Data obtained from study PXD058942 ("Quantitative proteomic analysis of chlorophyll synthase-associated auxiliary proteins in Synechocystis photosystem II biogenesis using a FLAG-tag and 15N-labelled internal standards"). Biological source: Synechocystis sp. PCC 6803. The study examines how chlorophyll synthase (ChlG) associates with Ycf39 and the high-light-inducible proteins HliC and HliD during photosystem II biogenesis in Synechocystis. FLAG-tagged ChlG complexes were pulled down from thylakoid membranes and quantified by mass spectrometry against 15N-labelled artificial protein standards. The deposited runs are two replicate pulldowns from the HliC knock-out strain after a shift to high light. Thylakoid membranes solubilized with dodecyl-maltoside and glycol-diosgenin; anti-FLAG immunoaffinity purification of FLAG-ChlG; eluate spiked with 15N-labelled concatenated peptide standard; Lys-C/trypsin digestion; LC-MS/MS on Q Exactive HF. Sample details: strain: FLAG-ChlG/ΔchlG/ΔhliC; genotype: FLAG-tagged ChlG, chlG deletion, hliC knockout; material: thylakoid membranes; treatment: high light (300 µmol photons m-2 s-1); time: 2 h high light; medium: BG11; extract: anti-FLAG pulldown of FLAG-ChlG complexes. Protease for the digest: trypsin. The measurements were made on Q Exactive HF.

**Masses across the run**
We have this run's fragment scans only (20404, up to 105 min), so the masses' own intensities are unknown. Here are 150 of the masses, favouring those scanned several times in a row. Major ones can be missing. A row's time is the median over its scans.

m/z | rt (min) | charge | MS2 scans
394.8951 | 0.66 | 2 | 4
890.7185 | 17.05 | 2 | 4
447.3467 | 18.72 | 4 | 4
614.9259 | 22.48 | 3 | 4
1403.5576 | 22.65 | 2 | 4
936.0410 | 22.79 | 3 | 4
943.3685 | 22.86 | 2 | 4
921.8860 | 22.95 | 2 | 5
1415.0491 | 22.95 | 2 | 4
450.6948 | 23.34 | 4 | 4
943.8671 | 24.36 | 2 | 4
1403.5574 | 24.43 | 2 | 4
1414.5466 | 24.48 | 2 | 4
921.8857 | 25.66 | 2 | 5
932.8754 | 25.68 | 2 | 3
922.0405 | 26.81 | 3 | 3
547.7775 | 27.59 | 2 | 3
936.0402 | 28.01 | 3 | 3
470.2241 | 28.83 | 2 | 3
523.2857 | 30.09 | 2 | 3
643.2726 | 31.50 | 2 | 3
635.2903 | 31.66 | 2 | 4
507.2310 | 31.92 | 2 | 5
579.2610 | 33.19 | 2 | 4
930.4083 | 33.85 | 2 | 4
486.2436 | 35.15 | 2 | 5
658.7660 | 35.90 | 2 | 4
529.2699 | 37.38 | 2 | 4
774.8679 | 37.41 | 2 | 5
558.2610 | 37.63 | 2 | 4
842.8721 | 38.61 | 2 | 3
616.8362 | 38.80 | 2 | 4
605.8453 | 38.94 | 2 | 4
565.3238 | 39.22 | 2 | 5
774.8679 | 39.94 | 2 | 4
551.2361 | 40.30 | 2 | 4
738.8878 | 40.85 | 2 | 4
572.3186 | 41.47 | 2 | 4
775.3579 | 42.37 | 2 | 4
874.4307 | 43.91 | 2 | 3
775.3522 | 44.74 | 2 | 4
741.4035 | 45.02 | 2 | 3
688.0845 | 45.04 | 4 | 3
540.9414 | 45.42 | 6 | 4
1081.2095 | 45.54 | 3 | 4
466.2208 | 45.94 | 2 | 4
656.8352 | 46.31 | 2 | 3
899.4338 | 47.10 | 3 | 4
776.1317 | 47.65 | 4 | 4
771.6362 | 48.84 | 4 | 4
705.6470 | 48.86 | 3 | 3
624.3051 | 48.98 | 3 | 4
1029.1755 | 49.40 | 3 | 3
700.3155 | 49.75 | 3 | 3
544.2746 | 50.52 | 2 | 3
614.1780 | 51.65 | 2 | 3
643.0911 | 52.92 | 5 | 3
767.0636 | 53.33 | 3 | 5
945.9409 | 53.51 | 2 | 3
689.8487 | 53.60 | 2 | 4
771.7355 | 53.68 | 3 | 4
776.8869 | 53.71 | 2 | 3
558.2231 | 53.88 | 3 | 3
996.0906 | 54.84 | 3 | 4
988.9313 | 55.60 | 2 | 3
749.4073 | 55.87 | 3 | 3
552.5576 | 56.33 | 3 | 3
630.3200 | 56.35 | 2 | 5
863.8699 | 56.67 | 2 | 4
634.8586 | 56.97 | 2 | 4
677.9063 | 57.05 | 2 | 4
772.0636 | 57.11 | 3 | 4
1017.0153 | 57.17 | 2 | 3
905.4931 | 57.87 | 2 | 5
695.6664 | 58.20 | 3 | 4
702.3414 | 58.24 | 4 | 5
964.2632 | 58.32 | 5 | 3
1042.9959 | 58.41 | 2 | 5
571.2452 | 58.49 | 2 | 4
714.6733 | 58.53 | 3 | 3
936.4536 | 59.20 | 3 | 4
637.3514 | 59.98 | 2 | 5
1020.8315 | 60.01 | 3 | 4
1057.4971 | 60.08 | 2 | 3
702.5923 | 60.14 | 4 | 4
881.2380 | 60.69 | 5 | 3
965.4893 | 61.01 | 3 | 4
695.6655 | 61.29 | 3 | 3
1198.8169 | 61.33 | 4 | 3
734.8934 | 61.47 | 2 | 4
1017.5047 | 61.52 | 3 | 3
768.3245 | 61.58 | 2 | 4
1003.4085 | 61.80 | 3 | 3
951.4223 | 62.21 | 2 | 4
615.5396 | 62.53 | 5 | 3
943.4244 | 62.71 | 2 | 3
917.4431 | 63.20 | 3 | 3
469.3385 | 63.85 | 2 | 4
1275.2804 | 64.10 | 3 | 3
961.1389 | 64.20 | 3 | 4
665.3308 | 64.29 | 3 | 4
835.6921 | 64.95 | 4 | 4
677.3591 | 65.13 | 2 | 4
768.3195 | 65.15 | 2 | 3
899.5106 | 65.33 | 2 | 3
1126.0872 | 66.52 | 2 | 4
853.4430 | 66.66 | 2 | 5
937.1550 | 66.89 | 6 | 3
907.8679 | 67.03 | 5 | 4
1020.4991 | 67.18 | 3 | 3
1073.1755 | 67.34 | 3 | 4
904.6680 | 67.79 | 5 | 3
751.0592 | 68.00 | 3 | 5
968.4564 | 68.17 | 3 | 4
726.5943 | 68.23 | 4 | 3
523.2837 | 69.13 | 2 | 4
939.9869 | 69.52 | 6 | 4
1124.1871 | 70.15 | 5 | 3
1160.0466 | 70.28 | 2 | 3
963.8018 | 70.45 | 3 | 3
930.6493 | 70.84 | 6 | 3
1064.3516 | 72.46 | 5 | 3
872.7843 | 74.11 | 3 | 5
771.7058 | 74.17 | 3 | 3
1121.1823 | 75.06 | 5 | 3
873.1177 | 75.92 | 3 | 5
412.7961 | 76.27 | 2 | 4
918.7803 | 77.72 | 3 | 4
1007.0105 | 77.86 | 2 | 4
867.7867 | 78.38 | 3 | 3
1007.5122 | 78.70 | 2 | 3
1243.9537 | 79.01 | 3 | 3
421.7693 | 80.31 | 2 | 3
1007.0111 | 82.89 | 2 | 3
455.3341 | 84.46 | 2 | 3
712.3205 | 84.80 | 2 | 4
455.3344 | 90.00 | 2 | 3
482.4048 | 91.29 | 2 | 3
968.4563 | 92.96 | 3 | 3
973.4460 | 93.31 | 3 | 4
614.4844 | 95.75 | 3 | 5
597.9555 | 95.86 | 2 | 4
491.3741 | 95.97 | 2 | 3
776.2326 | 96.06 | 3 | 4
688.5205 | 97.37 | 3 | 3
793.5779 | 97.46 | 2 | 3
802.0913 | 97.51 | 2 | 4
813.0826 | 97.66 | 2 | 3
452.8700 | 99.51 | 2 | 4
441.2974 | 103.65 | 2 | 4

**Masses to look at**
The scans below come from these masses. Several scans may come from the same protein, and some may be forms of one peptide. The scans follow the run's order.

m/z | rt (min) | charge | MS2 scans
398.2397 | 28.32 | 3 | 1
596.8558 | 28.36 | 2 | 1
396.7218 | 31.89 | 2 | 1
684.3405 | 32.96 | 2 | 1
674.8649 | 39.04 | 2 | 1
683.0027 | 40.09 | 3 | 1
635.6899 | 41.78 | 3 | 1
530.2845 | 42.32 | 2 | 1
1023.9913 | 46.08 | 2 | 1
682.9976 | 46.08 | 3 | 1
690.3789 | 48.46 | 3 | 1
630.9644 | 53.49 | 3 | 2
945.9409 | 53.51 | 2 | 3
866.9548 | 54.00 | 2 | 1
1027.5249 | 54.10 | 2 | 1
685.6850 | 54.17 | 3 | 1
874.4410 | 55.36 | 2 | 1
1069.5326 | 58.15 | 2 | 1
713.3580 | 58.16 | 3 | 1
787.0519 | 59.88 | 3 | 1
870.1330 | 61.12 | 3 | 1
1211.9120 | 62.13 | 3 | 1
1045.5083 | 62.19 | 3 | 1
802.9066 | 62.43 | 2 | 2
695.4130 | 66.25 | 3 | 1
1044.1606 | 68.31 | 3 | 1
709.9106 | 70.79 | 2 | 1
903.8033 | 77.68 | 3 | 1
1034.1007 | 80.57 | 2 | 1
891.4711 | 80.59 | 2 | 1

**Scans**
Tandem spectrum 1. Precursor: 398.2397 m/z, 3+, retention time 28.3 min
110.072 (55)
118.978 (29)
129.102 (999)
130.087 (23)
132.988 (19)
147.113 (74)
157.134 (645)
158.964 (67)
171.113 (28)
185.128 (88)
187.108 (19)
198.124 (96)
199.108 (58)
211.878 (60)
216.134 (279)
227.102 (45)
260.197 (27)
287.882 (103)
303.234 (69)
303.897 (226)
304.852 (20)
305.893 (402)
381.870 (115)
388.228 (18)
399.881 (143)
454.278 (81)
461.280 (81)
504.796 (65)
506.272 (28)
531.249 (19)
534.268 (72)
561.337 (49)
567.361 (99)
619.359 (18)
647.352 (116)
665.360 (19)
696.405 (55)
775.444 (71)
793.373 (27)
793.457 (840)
Fragment ions:
- 147.113: y1 +K
- 260.197: y2 +L
- 454.278: y4 +GH
- 567.361: y5 +L
- 696.405: y6 +E
- 793.457: y7 +P
- 461.280: y8^2+ +K
- 504.796: y9^2+ +S
- 561.337: y10^2+ +L
- 185.128: b2 +AL
- 129.102: y1-H2O
- 130.087: y1-NH3
- 775.444: y7-H2O
- 388.228: y7-H2O^2+
- 157.134: a2
- 171.113: int. LG
- 198.124: int. SK-H2O
- 199.108: int. PE-CO
- 216.134: int. SK
- 227.102: int. PE
- 534.268: int. PELGH
- 647.352: int. PELGHL
- 110.072: Imm-H
Proposed peptide: ALSKPELGHLK, probability 0.99

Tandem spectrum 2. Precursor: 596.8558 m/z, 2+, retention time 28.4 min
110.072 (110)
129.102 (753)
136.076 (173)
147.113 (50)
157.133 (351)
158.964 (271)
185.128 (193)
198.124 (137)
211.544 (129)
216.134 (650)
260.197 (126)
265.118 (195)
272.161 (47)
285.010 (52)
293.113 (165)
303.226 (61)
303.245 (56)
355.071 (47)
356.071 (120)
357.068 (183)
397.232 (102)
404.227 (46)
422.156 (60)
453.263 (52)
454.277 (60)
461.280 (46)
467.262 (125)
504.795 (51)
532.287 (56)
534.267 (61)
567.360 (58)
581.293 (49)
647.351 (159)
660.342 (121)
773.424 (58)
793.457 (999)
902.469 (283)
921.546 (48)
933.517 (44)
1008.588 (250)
Same neutral mass as scan 1, in a different charge state and at about the same time. The peaks in common include scan 1's b2, y1, y2, y4, y5, y7, y8^2+ and y9^2+.
Fragment ions:
- 147.113: y1 +K
- 260.197: y2 +L
- 454.277: y4 +GH
- 567.360: y5 +L
- 793.457: y7 +PE
- 397.232: y7^2+
- 921.546: y8 +K
- 461.280: y8^2+
- 1008.588: y9 +S
- 504.795: y9^2+
- 185.128: b2 +AL
- 272.161: b3 +S
- 933.517: b9
- 467.262: b9^2+
- 129.102: y1-H2O
- 157.133: a2
- 198.124: int. SK-H2O
- 216.134: int. SK
- 534.267: int. PELGH
- 647.351: int. PELGHL
- 110.072: Imm-H
Proposed peptide: ALSKPELGHLK, probability 0.99
Probably mixed in: YEELQQTAGR, 2+, precursor 597.79. Ions: b2 293.113, y4 404.227, b3 422.156, y5 532.287, y6 660.342, y7 773.424, y8 902.469

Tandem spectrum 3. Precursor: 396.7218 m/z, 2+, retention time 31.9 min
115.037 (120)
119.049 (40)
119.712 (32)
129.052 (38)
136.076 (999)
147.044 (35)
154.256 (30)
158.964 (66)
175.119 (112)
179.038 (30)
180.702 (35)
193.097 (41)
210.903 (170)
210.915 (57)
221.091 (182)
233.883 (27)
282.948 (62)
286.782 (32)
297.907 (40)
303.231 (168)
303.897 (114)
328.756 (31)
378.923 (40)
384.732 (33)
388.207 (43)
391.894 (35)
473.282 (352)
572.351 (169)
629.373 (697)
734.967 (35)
Fragment ions:
- 175.119: y1 +R
- 473.282: y4 +ANI
- 572.351: y5 +V
- 629.373: y6 +G
- 221.091: b2 +YG
- 193.097: a2
- 388.207: p-NH3^2+
- 136.076: Imm-Y
Proposed peptide: YGVANIR, probability 0.95

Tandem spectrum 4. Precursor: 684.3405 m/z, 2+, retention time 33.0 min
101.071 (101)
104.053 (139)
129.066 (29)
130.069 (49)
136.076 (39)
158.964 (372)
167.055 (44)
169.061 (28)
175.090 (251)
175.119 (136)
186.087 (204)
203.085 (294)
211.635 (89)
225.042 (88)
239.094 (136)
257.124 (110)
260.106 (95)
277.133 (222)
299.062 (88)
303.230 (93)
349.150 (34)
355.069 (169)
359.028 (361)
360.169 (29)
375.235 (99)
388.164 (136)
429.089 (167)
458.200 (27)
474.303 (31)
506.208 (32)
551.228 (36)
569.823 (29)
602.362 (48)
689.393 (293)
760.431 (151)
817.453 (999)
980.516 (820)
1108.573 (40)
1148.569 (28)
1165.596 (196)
Fragment ions:
- 175.119: y1 +R
- 375.235: y3 +TV
- 474.303: y4 +V
- 602.362: y5 +Q
- 689.393: y6 +S
- 760.431: y7 +A
- 817.453: y8 +G
- 980.516: y9 +Y
- 1108.573: y10 +Q
- 1165.596: y11 +G
- 203.085: b2 +MA
- 260.106: b3 +G
- 388.164: b4 +Q
- 551.228: b5 +Y
- 1148.569: y11-NH3
- 175.090: a2
- 360.169: a4
- 129.066: int. AG
- 186.087: int. GQ
- 257.124: int. AGQ
- 349.150: int. GQY
- 101.071: Imm-Q
- 104.053: Imm-M
- 136.076: Imm-Y
Proposed peptide: MAGQYGASQVTVR, probability 0.99

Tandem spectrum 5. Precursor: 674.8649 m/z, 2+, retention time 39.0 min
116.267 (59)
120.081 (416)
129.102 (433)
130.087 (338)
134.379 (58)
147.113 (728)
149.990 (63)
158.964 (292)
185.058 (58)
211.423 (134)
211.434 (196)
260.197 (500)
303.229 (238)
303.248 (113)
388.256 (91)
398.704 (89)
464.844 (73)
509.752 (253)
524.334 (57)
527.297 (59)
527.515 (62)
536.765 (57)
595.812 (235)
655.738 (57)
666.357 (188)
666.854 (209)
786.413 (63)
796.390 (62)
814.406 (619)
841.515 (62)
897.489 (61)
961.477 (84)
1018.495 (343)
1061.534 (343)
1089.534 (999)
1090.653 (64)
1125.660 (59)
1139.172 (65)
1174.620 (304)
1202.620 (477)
Fragment ions:
- 147.113: y1 +K
- 260.197: y2 +L
- 388.256: y4 +GA
- 527.297: b4
- 814.406: b7 +ASE
- 961.477: b8 +F
- 1018.495: b9 +G
- 509.752: b9^2+
- 1089.534: b10 +A
- 1202.620: b11 +L
- 129.102: y1-H2O
- 130.087: y1-NH3
- 1174.620: y11-H2O
- 796.390: b7-H2O
- 398.704: b7-H2O^2+
- 786.413: a7
- 1061.534: a10
- 666.357: p-NH3^2+
- 120.081: Imm-F
- 666.854: p-NH3^2+ isotope
Proposed peptide: RQELASEFGALK, probability 0.99

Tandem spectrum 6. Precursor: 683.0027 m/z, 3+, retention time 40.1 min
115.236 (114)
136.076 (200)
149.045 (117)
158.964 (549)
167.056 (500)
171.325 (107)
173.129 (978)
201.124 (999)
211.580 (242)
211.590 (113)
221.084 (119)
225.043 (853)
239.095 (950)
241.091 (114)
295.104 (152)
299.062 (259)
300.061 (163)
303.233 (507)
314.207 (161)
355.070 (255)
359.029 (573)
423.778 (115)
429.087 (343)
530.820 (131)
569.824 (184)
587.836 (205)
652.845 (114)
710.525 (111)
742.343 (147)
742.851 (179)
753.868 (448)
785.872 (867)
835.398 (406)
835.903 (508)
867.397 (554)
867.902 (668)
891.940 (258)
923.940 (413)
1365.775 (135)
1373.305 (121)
Fragment ions:
- 742.343: y13^2+
- 785.872: y14^2+ +S
- 867.397: y15^2+ +Y
- 923.940: y16^2+ +L
- 201.124: b2 +SL
- 314.207: b3 +L
- 835.903: b15^2+
- 753.868: y14-CH4SO^2+
- 835.398: y15-CH4SO^2+
- 891.940: y16-CH4SO^2+
- 173.129: a2
- 136.076: Imm-Y
- 742.851: y13^2+ isotope
- 867.902: y15^2+ isotope
Proposed peptide: SLLYSDVTRPGGNM(ox)YTTR, probability 0.90

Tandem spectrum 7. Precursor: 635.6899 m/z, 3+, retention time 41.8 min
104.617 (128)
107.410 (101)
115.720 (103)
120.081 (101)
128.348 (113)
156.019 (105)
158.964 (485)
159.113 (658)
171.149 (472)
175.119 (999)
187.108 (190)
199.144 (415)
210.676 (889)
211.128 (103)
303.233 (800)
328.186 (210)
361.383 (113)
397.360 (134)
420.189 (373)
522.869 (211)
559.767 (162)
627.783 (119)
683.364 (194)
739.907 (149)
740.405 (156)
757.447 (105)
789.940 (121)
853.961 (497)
Fragment ions:
- 175.119: y1 +R
- 683.364: y13^2+
- 739.907: y14^2+ +I
- 853.961: y16^2+ +EV
- 199.144: b2 +VV
- 328.186: b3 +E
- 171.149: a2
- 740.405: y14^2+ isotope
Proposed peptide: VVEVIIQRPGDVPGSPSR, probability 0.90

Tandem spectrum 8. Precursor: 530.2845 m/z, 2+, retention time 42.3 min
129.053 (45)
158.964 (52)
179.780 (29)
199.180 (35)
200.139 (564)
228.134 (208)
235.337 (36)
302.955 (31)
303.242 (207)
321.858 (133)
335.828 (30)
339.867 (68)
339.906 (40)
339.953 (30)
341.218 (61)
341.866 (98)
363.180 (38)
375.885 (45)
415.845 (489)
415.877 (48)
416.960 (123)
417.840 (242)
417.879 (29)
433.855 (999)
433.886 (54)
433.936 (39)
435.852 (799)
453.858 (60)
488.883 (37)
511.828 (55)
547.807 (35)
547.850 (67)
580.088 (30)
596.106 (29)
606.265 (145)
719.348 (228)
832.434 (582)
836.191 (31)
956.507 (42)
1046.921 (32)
Fragment ions:
- 363.180: y3 +GMR
- 606.265: y5 +NE
- 719.348: y6 +L
- 832.434: y7 +L
- 228.134: b2 +NI
- 341.218: b3 +L
- 200.139: a2
Proposed peptide: NILLNEGMR, probability 0.98

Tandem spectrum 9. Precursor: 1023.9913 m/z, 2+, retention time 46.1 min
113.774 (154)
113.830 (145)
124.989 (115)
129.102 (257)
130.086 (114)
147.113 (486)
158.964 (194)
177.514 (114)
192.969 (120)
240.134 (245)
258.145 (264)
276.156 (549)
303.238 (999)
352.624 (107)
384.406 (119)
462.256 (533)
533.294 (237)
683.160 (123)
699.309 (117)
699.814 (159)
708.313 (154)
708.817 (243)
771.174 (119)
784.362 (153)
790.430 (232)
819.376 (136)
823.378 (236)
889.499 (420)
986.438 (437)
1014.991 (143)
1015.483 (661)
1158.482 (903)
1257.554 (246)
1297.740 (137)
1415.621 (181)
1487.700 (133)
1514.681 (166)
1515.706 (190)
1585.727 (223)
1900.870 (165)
Fragment ions:
- 147.113: y1 +K
- 276.156: y2 +E
- 462.256: y4 +SV
- 533.294: y5 +A
- 790.430: y8 +GTV
- 889.499: y9 +V
- 823.378: b6
- 986.438: b7 +Y
- 1158.482: b9 +GD
- 1257.554: b10 +V
- 1415.621: b12 +GT
- 708.313: b12^2+
- 1514.681: b13 +V
- 1585.727: b14 +A
- 1900.870: b17 +SVE
- 129.102: y1-H2O
- 130.086: y1-NH3
- 258.145: y2-H2O
- 699.309: b12-H2O^2+
- 784.362: b14-H2O^2+
- 1014.991: p-H2O^2+
- 1015.483: p-NH3^2+
- 699.814: b12-H2O^2+ isotope
- 708.817: b12^2+ isotope
Proposed peptide: RTESYWYGDVGTVASVEK, probability 0.99

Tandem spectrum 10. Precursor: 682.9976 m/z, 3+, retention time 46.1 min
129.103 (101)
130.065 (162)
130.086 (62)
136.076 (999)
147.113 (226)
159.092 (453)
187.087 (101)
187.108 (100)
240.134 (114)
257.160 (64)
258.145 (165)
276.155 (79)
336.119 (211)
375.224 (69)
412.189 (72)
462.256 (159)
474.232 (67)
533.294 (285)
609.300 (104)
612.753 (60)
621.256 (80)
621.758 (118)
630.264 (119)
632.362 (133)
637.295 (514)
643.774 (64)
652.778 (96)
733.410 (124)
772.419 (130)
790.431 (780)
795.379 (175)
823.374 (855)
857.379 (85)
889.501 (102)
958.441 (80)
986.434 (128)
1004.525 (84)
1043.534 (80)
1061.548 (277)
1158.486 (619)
Same neutral mass as scan 9, in a different charge state and at about the same time. Recurring here: that scan's b7, b9, y1, y2, y4, y5, y8 and y9.
Fragment ions:
- 147.113: y1 +K
- 276.155: y2 +E
- 375.224: y3 +V
- 462.256: y4 +S
- 533.294: y5 +A
- 632.362: y6 +V
- 733.410: y7 +T
- 790.431: y8 +G
- 889.501: y9 +V
- 1004.525: y10 +D
- 1061.548: y11 +G
- 474.232: b4
- 637.295: b5 +Y
- 823.374: b6 +W
- 412.189: b6^2+
- 986.434: b7 +Y
- 1158.486: b9 +GD
- 129.103: y1-H2O
- 130.086: y1-NH3
- 258.145: y2-H2O
- 772.419: y8-H2O
- 1043.534: y11-H2O
- 609.300: a5
- 795.379: a6
- 958.441: a7
- 187.108: int. SV
- 336.119: int. YGD
- 136.076: Imm-Y
- 159.092: Imm-W
Proposed peptide: RTESYWYGDVGTVASVEK, probability 0.99

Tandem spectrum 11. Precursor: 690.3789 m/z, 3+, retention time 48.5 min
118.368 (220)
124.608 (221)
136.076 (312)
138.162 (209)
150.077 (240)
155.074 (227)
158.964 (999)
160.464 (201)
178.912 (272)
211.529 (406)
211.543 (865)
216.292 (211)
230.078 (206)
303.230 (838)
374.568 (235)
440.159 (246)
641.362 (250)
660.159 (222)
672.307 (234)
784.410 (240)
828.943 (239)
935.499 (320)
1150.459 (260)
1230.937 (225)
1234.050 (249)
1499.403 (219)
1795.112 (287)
Fragment ions:
- 230.078: b2 +DN
- 935.499: b9
- 641.362: y7-NH3
- 136.076: Imm-Y
Proposed peptide: DNPKPALAQIAYQQGAAIAK via the M+1 peak, probability 0.45

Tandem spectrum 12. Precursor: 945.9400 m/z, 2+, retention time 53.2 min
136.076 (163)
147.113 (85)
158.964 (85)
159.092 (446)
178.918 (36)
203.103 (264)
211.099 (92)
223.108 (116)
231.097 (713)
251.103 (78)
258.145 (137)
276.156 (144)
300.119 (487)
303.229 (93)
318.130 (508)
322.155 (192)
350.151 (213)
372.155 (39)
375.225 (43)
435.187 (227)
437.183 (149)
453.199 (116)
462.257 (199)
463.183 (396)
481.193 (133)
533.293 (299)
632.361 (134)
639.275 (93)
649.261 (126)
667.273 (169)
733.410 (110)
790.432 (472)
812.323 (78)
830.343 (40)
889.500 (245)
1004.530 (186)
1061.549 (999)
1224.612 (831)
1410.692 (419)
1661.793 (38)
Compared with scan 9, this peptide measures about 156.10 Da lighter. The peaks in common include scan 9's y1, y2, y4, y5, y8 and y9. Moved by the same mass: scan 9's b6 to 667.273 (b5 here), b7 to 830.343 (b6 here).
Fragment ions:
- 147.113: y1 +K
- 276.156: y2 +E
- 375.225: y3 +V
- 462.257: y4 +S
- 533.293: y5 +A
- 632.361: y6 +V
- 733.410: y7 +T
- 790.432: y8 +G
- 889.500: y9 +V
- 1004.530: y10 +D
- 1061.549: y11 +G
- 1224.612: y12 +Y
- 1410.692: y13 +W
- 231.097: b2 +TE
- 318.130: b3 +S
- 481.193: b4 +Y
- 667.273: b5 +W
- 830.343: b6 +Y
- 258.145: y2-H2O
- 300.119: b3-H2O
- 463.183: b4-H2O
- 649.261: b5-H2O
- 812.323: b6-H2O
- 203.103: a2
- 453.199: a4
- 639.275: a5
- 223.108: int. SY-CO
- 251.103: int. SY
- 322.155: int. YW-CO
- 350.151: int. YW
- 435.187: int. YGDV
- 437.183: int. SYW
- 136.076: Imm-Y
- 159.092: Imm-W
Proposed peptide: TESYWYGDVGTVASVEK, probability 0.99

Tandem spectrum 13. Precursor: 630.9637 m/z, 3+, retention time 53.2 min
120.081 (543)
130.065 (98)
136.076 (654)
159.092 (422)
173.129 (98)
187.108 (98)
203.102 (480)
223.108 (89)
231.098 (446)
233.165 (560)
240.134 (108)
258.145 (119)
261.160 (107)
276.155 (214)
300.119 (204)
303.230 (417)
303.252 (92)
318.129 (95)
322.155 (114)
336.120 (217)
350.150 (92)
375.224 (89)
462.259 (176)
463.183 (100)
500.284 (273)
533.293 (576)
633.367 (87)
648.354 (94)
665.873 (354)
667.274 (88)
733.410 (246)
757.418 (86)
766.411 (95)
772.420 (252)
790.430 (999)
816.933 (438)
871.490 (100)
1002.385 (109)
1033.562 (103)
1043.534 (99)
The same neutral mass as scan 12, at another charge and at about the same time. Shared peaks include that scan's b3, b5, y2, y3, y4, y5, y7 and y8.
Fragment ions:
- 276.155: y2 +EK
- 375.224: y3 +V
- 462.259: y4 +S
- 533.293: y5 +A
- 733.410: y7 +TV
- 790.430: y8 +G
- 231.098: b2 +TE
- 318.129: b3 +S
- 667.274: b5 +YW
- 1002.385: b8 +YGD
- 258.145: y2-H2O
- 772.420: y8-H2O
- 871.490: y9-H2O
- 1043.534: y11-H2O
- 300.119: b3-H2O
- 463.183: b4-H2O
- 203.102: a2
- 187.108: int. SV
- 322.155: int. YW-CO
- 336.120: int. YGD
- 350.150: int. YW
- 136.076: Imm-Y
- 159.092: Imm-W
Proposed peptide: TESYWYGDVGTVASVEK, probability 0.99

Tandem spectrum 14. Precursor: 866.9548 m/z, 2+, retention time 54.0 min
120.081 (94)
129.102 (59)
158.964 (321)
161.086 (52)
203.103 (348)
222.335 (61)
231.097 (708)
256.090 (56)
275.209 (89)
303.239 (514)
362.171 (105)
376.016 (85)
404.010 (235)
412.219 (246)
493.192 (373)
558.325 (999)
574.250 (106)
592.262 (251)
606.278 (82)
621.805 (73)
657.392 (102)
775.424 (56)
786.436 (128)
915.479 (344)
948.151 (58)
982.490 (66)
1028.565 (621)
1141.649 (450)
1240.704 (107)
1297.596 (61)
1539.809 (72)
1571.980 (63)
Fragment ions:
- 275.209: y2 +KK
- 558.325: y5 +PAD
- 657.392: y6 +V
- 786.436: y7 +E
- 915.479: y8 +E
- 1028.565: y9 +L
- 1141.649: y10 +I
- 1240.704: y11 +V
- 231.097: b2 +TE
- 493.192: b4 +FD
- 592.262: b5 +V
- 129.102: y1-H2O
- 574.250: b5-H2O
- 203.103: a2
- 362.171: int. FDV
- 412.219: int. PADK
- 120.081: Imm-F
Proposed peptide: TEFDVILEEVPADKK, probability 0.99

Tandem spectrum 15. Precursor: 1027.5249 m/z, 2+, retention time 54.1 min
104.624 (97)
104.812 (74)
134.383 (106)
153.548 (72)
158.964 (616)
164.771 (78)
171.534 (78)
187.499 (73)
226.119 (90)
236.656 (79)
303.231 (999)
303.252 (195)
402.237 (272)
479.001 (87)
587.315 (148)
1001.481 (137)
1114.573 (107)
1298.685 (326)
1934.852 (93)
Fragment ions:
- 402.237: y4
- 587.315: y6 +NA
- 1001.481: y10
- 1114.573: y11 +L
- 1298.685: y13 +AL
- 226.119: b2 +PQ
Proposed peptide: PQSESNIALLIDADNAPASK, probability 0.90

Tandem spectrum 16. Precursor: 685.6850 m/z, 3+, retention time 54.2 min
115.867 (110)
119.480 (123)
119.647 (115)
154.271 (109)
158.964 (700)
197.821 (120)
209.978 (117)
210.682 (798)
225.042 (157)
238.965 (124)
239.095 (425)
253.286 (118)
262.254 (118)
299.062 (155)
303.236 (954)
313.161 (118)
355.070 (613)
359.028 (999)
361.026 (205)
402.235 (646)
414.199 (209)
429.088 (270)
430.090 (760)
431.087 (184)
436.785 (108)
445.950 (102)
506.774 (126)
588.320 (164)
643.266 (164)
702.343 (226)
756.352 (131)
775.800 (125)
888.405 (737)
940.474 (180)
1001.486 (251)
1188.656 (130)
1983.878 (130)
Fragment ions:
- 402.235: y4
- 702.343: y7 +DNA
- 888.405: y9 +DA
- 1001.486: y10 +I
- 643.266: b6
- 756.352: b7 +I
- 940.474: b9 +AL
Proposed peptide: PQSESNIALLIDADNAPASK via the M+1 peak, probability 0.90

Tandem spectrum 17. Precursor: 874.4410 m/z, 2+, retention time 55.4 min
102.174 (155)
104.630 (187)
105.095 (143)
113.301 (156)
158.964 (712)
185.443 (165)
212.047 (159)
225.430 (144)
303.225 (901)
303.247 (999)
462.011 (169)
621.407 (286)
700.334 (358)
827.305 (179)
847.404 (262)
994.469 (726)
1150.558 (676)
Fragment ions:
- 700.334: y6
- 847.404: y7 +F
- 994.469: y8 +F
- 1150.558: y10 +GV
Proposed peptide: AIAENVGVFFPNQEGR, probability 0.90

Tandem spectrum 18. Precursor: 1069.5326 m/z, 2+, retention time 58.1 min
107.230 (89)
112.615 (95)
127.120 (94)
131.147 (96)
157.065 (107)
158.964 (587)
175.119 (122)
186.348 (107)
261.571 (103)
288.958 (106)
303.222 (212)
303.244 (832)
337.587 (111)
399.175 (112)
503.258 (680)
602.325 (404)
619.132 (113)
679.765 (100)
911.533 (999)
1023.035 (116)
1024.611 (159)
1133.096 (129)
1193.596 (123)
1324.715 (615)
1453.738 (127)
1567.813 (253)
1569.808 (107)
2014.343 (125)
Fragment ions:
- 175.119: y1 +R
- 503.258: y5
- 602.325: y6 +V
- 911.533: y9 +PLV
- 1024.611: y10 +L
- 1324.715: y13 +GEN
- 1453.738: y14 +E
- 1567.813: y15 +N
Proposed peptide: AFSTYNEGENLPLVVGGVDR via the M+1 peak, probability 0.90

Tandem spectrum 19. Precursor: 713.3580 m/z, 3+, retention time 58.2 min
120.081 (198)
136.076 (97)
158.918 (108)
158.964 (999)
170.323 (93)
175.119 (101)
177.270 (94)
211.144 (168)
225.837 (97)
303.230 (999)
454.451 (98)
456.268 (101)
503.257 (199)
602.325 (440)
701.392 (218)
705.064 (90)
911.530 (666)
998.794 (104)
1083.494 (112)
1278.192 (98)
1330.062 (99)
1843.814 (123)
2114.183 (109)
Fragment ions:
- 175.119: y1 +R
- 503.257: y5
- 602.325: y6 +V
- 701.392: y7 +V
- 911.530: y9 +PL
- 456.268: y9^2+
- 120.081: Imm-F
- 136.076: Imm-Y
Proposed peptide: AFSTYNEGENLPLVVGGVDR via the M+1 peak, probability 0.90

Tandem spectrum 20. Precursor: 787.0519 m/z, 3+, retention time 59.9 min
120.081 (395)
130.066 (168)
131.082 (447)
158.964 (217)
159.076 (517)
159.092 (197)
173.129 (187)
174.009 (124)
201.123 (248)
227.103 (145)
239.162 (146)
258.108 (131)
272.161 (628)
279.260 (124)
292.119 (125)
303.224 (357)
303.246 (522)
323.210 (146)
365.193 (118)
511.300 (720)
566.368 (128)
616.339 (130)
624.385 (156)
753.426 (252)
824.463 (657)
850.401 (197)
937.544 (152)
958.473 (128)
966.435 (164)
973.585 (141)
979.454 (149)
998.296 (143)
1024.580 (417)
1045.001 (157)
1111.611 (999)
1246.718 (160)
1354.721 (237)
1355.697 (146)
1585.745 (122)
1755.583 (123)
Fragment ions:
- 511.300: y5
- 624.385: y6 +I
- 753.426: y7 +E
- 824.463: y8 +A
- 937.544: y9 +L
- 1024.580: y10 +S
- 1111.611: y11 +S
- 1354.721: y13 +GW
- 850.401: y16^2+ +DDD
- 159.076: b2 +SA
- 272.161: b3 +I
- 131.082: a2
- 173.129: int. IS-CO
- 201.123: int. IS
- 365.193: int. IGGH
- 159.092: Imm-W
Proposed peptide: SAISSTIDDDGWSSLAEIGGHIK, probability 0.99

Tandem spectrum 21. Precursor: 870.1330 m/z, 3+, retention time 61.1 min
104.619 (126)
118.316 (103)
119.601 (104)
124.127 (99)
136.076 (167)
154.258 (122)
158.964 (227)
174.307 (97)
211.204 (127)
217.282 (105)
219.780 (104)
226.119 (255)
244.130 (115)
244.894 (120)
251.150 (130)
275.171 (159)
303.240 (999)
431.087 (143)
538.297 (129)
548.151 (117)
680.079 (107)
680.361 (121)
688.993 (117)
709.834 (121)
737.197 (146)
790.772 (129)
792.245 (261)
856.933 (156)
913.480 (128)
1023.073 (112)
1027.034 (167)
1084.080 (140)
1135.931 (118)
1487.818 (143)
Fragment ions:
- 275.171: y2 +QK
- 680.361: y5 +EYL
- 856.933: y14^2+
- 913.480: y15^2+ +L
- 1027.034: y17^2+ +VQ
- 244.130: b3 +ATA
- 226.119: b3-H2O
- 538.297: b6-H2O
- 136.076: Imm-Y
Proposed peptide: ATAAQIVQLVNQNQAHLQEYLQK, probability 0.90

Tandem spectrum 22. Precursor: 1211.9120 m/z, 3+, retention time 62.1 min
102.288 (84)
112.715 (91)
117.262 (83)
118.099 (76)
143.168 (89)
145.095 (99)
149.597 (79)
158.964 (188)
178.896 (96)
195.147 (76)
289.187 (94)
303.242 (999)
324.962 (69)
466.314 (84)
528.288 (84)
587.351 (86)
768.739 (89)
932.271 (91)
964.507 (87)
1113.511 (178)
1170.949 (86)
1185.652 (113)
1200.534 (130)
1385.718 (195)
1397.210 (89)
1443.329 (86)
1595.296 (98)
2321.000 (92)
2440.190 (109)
Fragment ions:
- 289.187: y3 +AAK
- 145.095: y3^2+
- 587.351: y6 +VQA
- 1185.652: y11
- 1385.718: y13 +AE
- 1113.511: b9
- 1200.534: b10 +S
Proposed peptide: FDRVNYNGFSGSASGVNTNNFAENELELVQAAAK, probability 0.60

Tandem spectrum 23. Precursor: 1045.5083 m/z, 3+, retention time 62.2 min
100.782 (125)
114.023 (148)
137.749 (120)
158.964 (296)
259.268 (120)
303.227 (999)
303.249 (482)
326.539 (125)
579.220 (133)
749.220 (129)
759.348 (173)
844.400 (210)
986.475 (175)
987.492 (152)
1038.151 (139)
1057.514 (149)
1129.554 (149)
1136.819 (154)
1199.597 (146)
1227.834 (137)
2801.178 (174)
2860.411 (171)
Fragment ions:
- 844.400: y8
- 986.475: y10 +AA
- 1057.514: y11 +A
- 1199.597: y13 +AA
- 1129.554: y25^2+
Proposed peptide: QIEEAFGVSAAAPVGGM(ox)VMAAAAAAPAEAAEEK via the M+3 peak, probability 0.35; or QIEEAFGVSAAAPVGGMVM(ox)AAAAAAPAEAAEEK via the M+3 peak, probability 0.25

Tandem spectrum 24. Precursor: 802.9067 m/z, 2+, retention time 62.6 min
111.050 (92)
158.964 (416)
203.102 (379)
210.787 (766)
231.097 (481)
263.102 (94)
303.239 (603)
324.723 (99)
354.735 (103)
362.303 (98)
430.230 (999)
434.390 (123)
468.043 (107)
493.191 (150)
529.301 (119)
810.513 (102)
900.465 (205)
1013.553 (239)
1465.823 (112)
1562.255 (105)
Against scan 14, the neutral mass is about 128.10 Da lighter. The peaks in common include that scan's b2 and b4. Moved by the same mass: scan 14's y5 to 430.230 (y4 here), y6 to 529.301 (y5 here), y9 to 900.465 (y8 here), y10 to 1013.553 (y9 here).
Fragment ions:
- 430.230: y4
- 529.301: y5 +V
- 900.465: y8 +LEE
- 1013.553: y9 +I
- 231.097: b2 +TE
- 493.191: b4 +FD
- 203.102: a2
- 263.102: int. FD
Proposed peptide: TEFDVILEEVPADK, probability 0.90

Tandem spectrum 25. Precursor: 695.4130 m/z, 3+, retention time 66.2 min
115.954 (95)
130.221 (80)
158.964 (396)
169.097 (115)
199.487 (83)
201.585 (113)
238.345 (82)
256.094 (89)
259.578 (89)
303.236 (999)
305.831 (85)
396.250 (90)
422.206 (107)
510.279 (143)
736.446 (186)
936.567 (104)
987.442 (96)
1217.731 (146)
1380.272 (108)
Fragment ions:
- 510.279: y4
- 736.446: y6 +LL
- 936.567: y8 +SI
- 1217.731: y11 +PAL
Proposed peptide: QLQSLTPVPALSILLPTHR, probability 0.60

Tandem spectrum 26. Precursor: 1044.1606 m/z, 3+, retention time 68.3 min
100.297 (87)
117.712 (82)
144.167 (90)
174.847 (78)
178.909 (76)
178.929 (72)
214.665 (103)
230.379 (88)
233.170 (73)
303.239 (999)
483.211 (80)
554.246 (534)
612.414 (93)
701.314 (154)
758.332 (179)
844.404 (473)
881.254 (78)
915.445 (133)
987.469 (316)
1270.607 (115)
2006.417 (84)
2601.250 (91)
Fragment ions:
- 844.404: y8
- 915.445: y9 +A
- 1270.607: y14
- 987.469: y21^2+
- 483.211: b4
- 554.246: b5 +A
- 701.314: b6 +F
- 758.332: b7 +G
Proposed peptide: (pyro)-QIEEAFGVSAAAPVGGM(ox)VM(ox)AAAAAAPAEAAEEK, probability 0.90

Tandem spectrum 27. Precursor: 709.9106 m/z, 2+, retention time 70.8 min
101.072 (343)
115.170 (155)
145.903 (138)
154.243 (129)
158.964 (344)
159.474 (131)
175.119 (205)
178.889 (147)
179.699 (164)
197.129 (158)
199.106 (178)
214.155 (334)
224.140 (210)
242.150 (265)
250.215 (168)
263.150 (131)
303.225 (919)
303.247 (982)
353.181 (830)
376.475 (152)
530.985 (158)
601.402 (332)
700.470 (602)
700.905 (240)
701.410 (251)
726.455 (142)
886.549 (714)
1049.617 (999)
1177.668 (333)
Fragment ions:
- 175.119: y1 +R
- 601.402: y5
- 700.470: y6 +V
- 886.549: y7 +W
- 1049.617: y8 +Y
- 1177.668: y9 +Q
- 242.150: b2 +QL
- 224.140: b2-H2O
- 353.181: b3-NH3
- 101.072: a1
- 214.155: a2
- 700.905: p-H2O^2+
- 701.410: p-H2O^2+ isotope
Proposed peptide: QLQYWVLLLSR, probability 0.99

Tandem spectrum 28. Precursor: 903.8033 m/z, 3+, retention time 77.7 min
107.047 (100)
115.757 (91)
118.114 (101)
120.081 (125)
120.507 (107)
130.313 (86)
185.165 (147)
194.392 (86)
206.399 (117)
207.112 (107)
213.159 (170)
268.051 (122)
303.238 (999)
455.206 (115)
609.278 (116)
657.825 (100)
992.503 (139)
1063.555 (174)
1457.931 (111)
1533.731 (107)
Fragment ions:
- 992.503: y9
- 1063.555: y10 +A
- 213.159: b2 +LV
- 185.165: a2
- 120.081: Imm-F
Proposed peptide: LVSFFQEVSQHSAAIAGTLLGNFDR via the M+2 peak, probability 0.60

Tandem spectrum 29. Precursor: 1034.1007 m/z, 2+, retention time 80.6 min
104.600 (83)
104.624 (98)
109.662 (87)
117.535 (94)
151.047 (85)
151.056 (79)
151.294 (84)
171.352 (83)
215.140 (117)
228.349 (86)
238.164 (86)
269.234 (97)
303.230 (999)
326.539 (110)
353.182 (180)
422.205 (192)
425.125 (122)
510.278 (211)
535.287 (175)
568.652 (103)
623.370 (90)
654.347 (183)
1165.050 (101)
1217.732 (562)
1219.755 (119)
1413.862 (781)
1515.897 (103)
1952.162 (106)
Fragment ions:
- 510.278: y4
- 623.370: y5 +L
- 1217.732: y11
- 1413.862: y13 +PV
- 353.182: b3 +(pyro)-QLQ
- 654.347: b6 +SLT
- 422.205: b4-H2O
- 535.287: b5-H2O
- 215.140: int. LT
Proposed peptide: (pyro)-QLQSLTPVPALSILLPTHR, probability 0.90

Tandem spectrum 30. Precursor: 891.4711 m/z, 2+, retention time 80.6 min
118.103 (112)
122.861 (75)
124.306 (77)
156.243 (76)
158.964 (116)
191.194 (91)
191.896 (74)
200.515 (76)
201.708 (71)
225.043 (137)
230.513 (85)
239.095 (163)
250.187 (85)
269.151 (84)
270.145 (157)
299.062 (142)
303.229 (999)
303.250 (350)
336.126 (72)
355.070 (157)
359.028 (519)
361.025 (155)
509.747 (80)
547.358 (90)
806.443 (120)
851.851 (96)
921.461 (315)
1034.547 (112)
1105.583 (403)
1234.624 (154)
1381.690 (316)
Fragment ions:
- 806.443: y6
- 921.461: y7 +D
- 1034.547: y8 +I
- 1105.583: y9 +A
- 1234.624: y10 +E
- 1381.690: y11 +F
- 270.145: b3-H2O
Proposed peptide: LSSLFEAIDLFEIER, probability 0.90

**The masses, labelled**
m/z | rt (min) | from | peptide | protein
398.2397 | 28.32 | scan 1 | ALSKPELGHLK | rplC
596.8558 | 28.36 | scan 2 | ALSKPELGHLK | rplC
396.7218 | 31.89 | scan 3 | YGVANIR | Slr1870 protein (P73622)
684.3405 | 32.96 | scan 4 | MAGQYGASQVTVR | rplC
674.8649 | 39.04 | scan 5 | RQELASEFGALK | Slr0483 protein (Q55176)
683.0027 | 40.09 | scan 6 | SLLYSDVTRPGGNM(ox)YTTR | apcB
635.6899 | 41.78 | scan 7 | VVEVIIQRPGDVPGSPSR | ccmM
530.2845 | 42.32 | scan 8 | NILLNEGMR | psbD
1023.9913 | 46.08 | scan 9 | RTESYWYGDVGTVASVEK | psaE
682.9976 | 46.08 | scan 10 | RTESYWYGDVGTVASVEK | psaE
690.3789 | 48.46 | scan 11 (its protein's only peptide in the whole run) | DNPKPALAQIAYQQGAAIAK via the M+1 peak (only a guess) | ndh, if the peptide is right (rests on one peptide)
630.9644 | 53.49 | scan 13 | TESYWYGDVGTVASVEK | psaE
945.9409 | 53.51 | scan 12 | TESYWYGDVGTVASVEK | psaE
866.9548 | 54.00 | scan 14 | TEFDVILEEVPADKK | rplL
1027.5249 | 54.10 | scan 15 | PQSESNIALLIDADNAPASK | Slr1870 protein (P73622)
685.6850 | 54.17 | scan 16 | PQSESNIALLIDADNAPASK via the M+1 peak | Slr1870 protein (P73622)
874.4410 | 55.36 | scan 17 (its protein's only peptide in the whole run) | AIAENVGVFFPNQEGR | futA1 (rests on one peptide)
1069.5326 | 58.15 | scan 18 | AFSTYNEGENLPLVVGGVDR via the M+1 peak | Sll1830 protein (P73120)
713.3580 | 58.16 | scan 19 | AFSTYNEGENLPLVVGGVDR via the M+1 peak | Sll1830 protein (P73120)
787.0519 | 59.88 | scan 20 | SAISSTIDDDGWSSLAEIGGHIK | Slr1870 protein (P73622)
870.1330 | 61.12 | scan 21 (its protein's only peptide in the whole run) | ATAAQIVQLVNQNQAHLQEYLQK | Slr0151 protein (P74450) (rests on one peptide)
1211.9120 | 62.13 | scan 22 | FDRVNYNGFSGSASGVNTNNFAENELELVQAAAK (uncertain) | psaE, if the peptide is right
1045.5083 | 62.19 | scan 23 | QIEEAFGVSAAAPVGGM(ox)VMAAAAAAPAEAAEEK via the M+3 peak (only a guess) | rplL, if the peptide is right
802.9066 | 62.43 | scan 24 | TEFDVILEEVPADK | rplL
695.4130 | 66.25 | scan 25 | QLQSLTPVPALSILLPTHR (uncertain) | Sll1830 protein (P73120), if the peptide is right
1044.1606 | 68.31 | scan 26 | (pyro)-QIEEAFGVSAAAPVGGM(ox)VM(ox)AAAAAAPAEAAEEK | rplL
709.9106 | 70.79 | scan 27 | QLQYWVLLLSR | Sll1830 protein (P73120)
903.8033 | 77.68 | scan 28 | LVSFFQEVSQHSAAIAGTLLGNFDR via the M+2 peak (uncertain) | Sll1830 protein (P73120), if the peptide is right
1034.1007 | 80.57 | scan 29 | (pyro)-QLQSLTPVPALSILLPTHR | Sll1830 protein (P73120)
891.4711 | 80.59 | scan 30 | LSSLFEAIDLFEIER | Slr1870 protein (P73622)

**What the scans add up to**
- Scans 1, 2 and 4: 2 peptides of Large ribosomal subunit protein uL3 (rplC, P73320). These scans cover residues 61-71 and 162-174 of its 213 residues.
- Scans 3, 15, 16, 20 and 30: 4 peptides of Slr1870 protein (slr1870, P73622). These scans cover residues 2-21, 32-38, 179-201 and 216-230 of its 249 residues.
- Scans 9, 10, 12 and 13: 2 peptides of Photosystem I reaction center subunit IV (psaE, P12975). These scans cover residues 13-30 of its 74 residues. Scan 22 may belong here too.
- Scans 14, 24 and 26: 3 peptides of Large ribosomal subunit protein bL12 (rplL, P23349). These scans cover residues 26-73 of its 128 residues. Scan 23 may belong here too.
- Scans 18, 19, 27 and 29: 3 peptides of Sll1830 protein (sll1830, P73120). These scans cover residues 9-27, 122-132 and 189-208 of its 358 residues. Scans 25 and 28 may belong here too.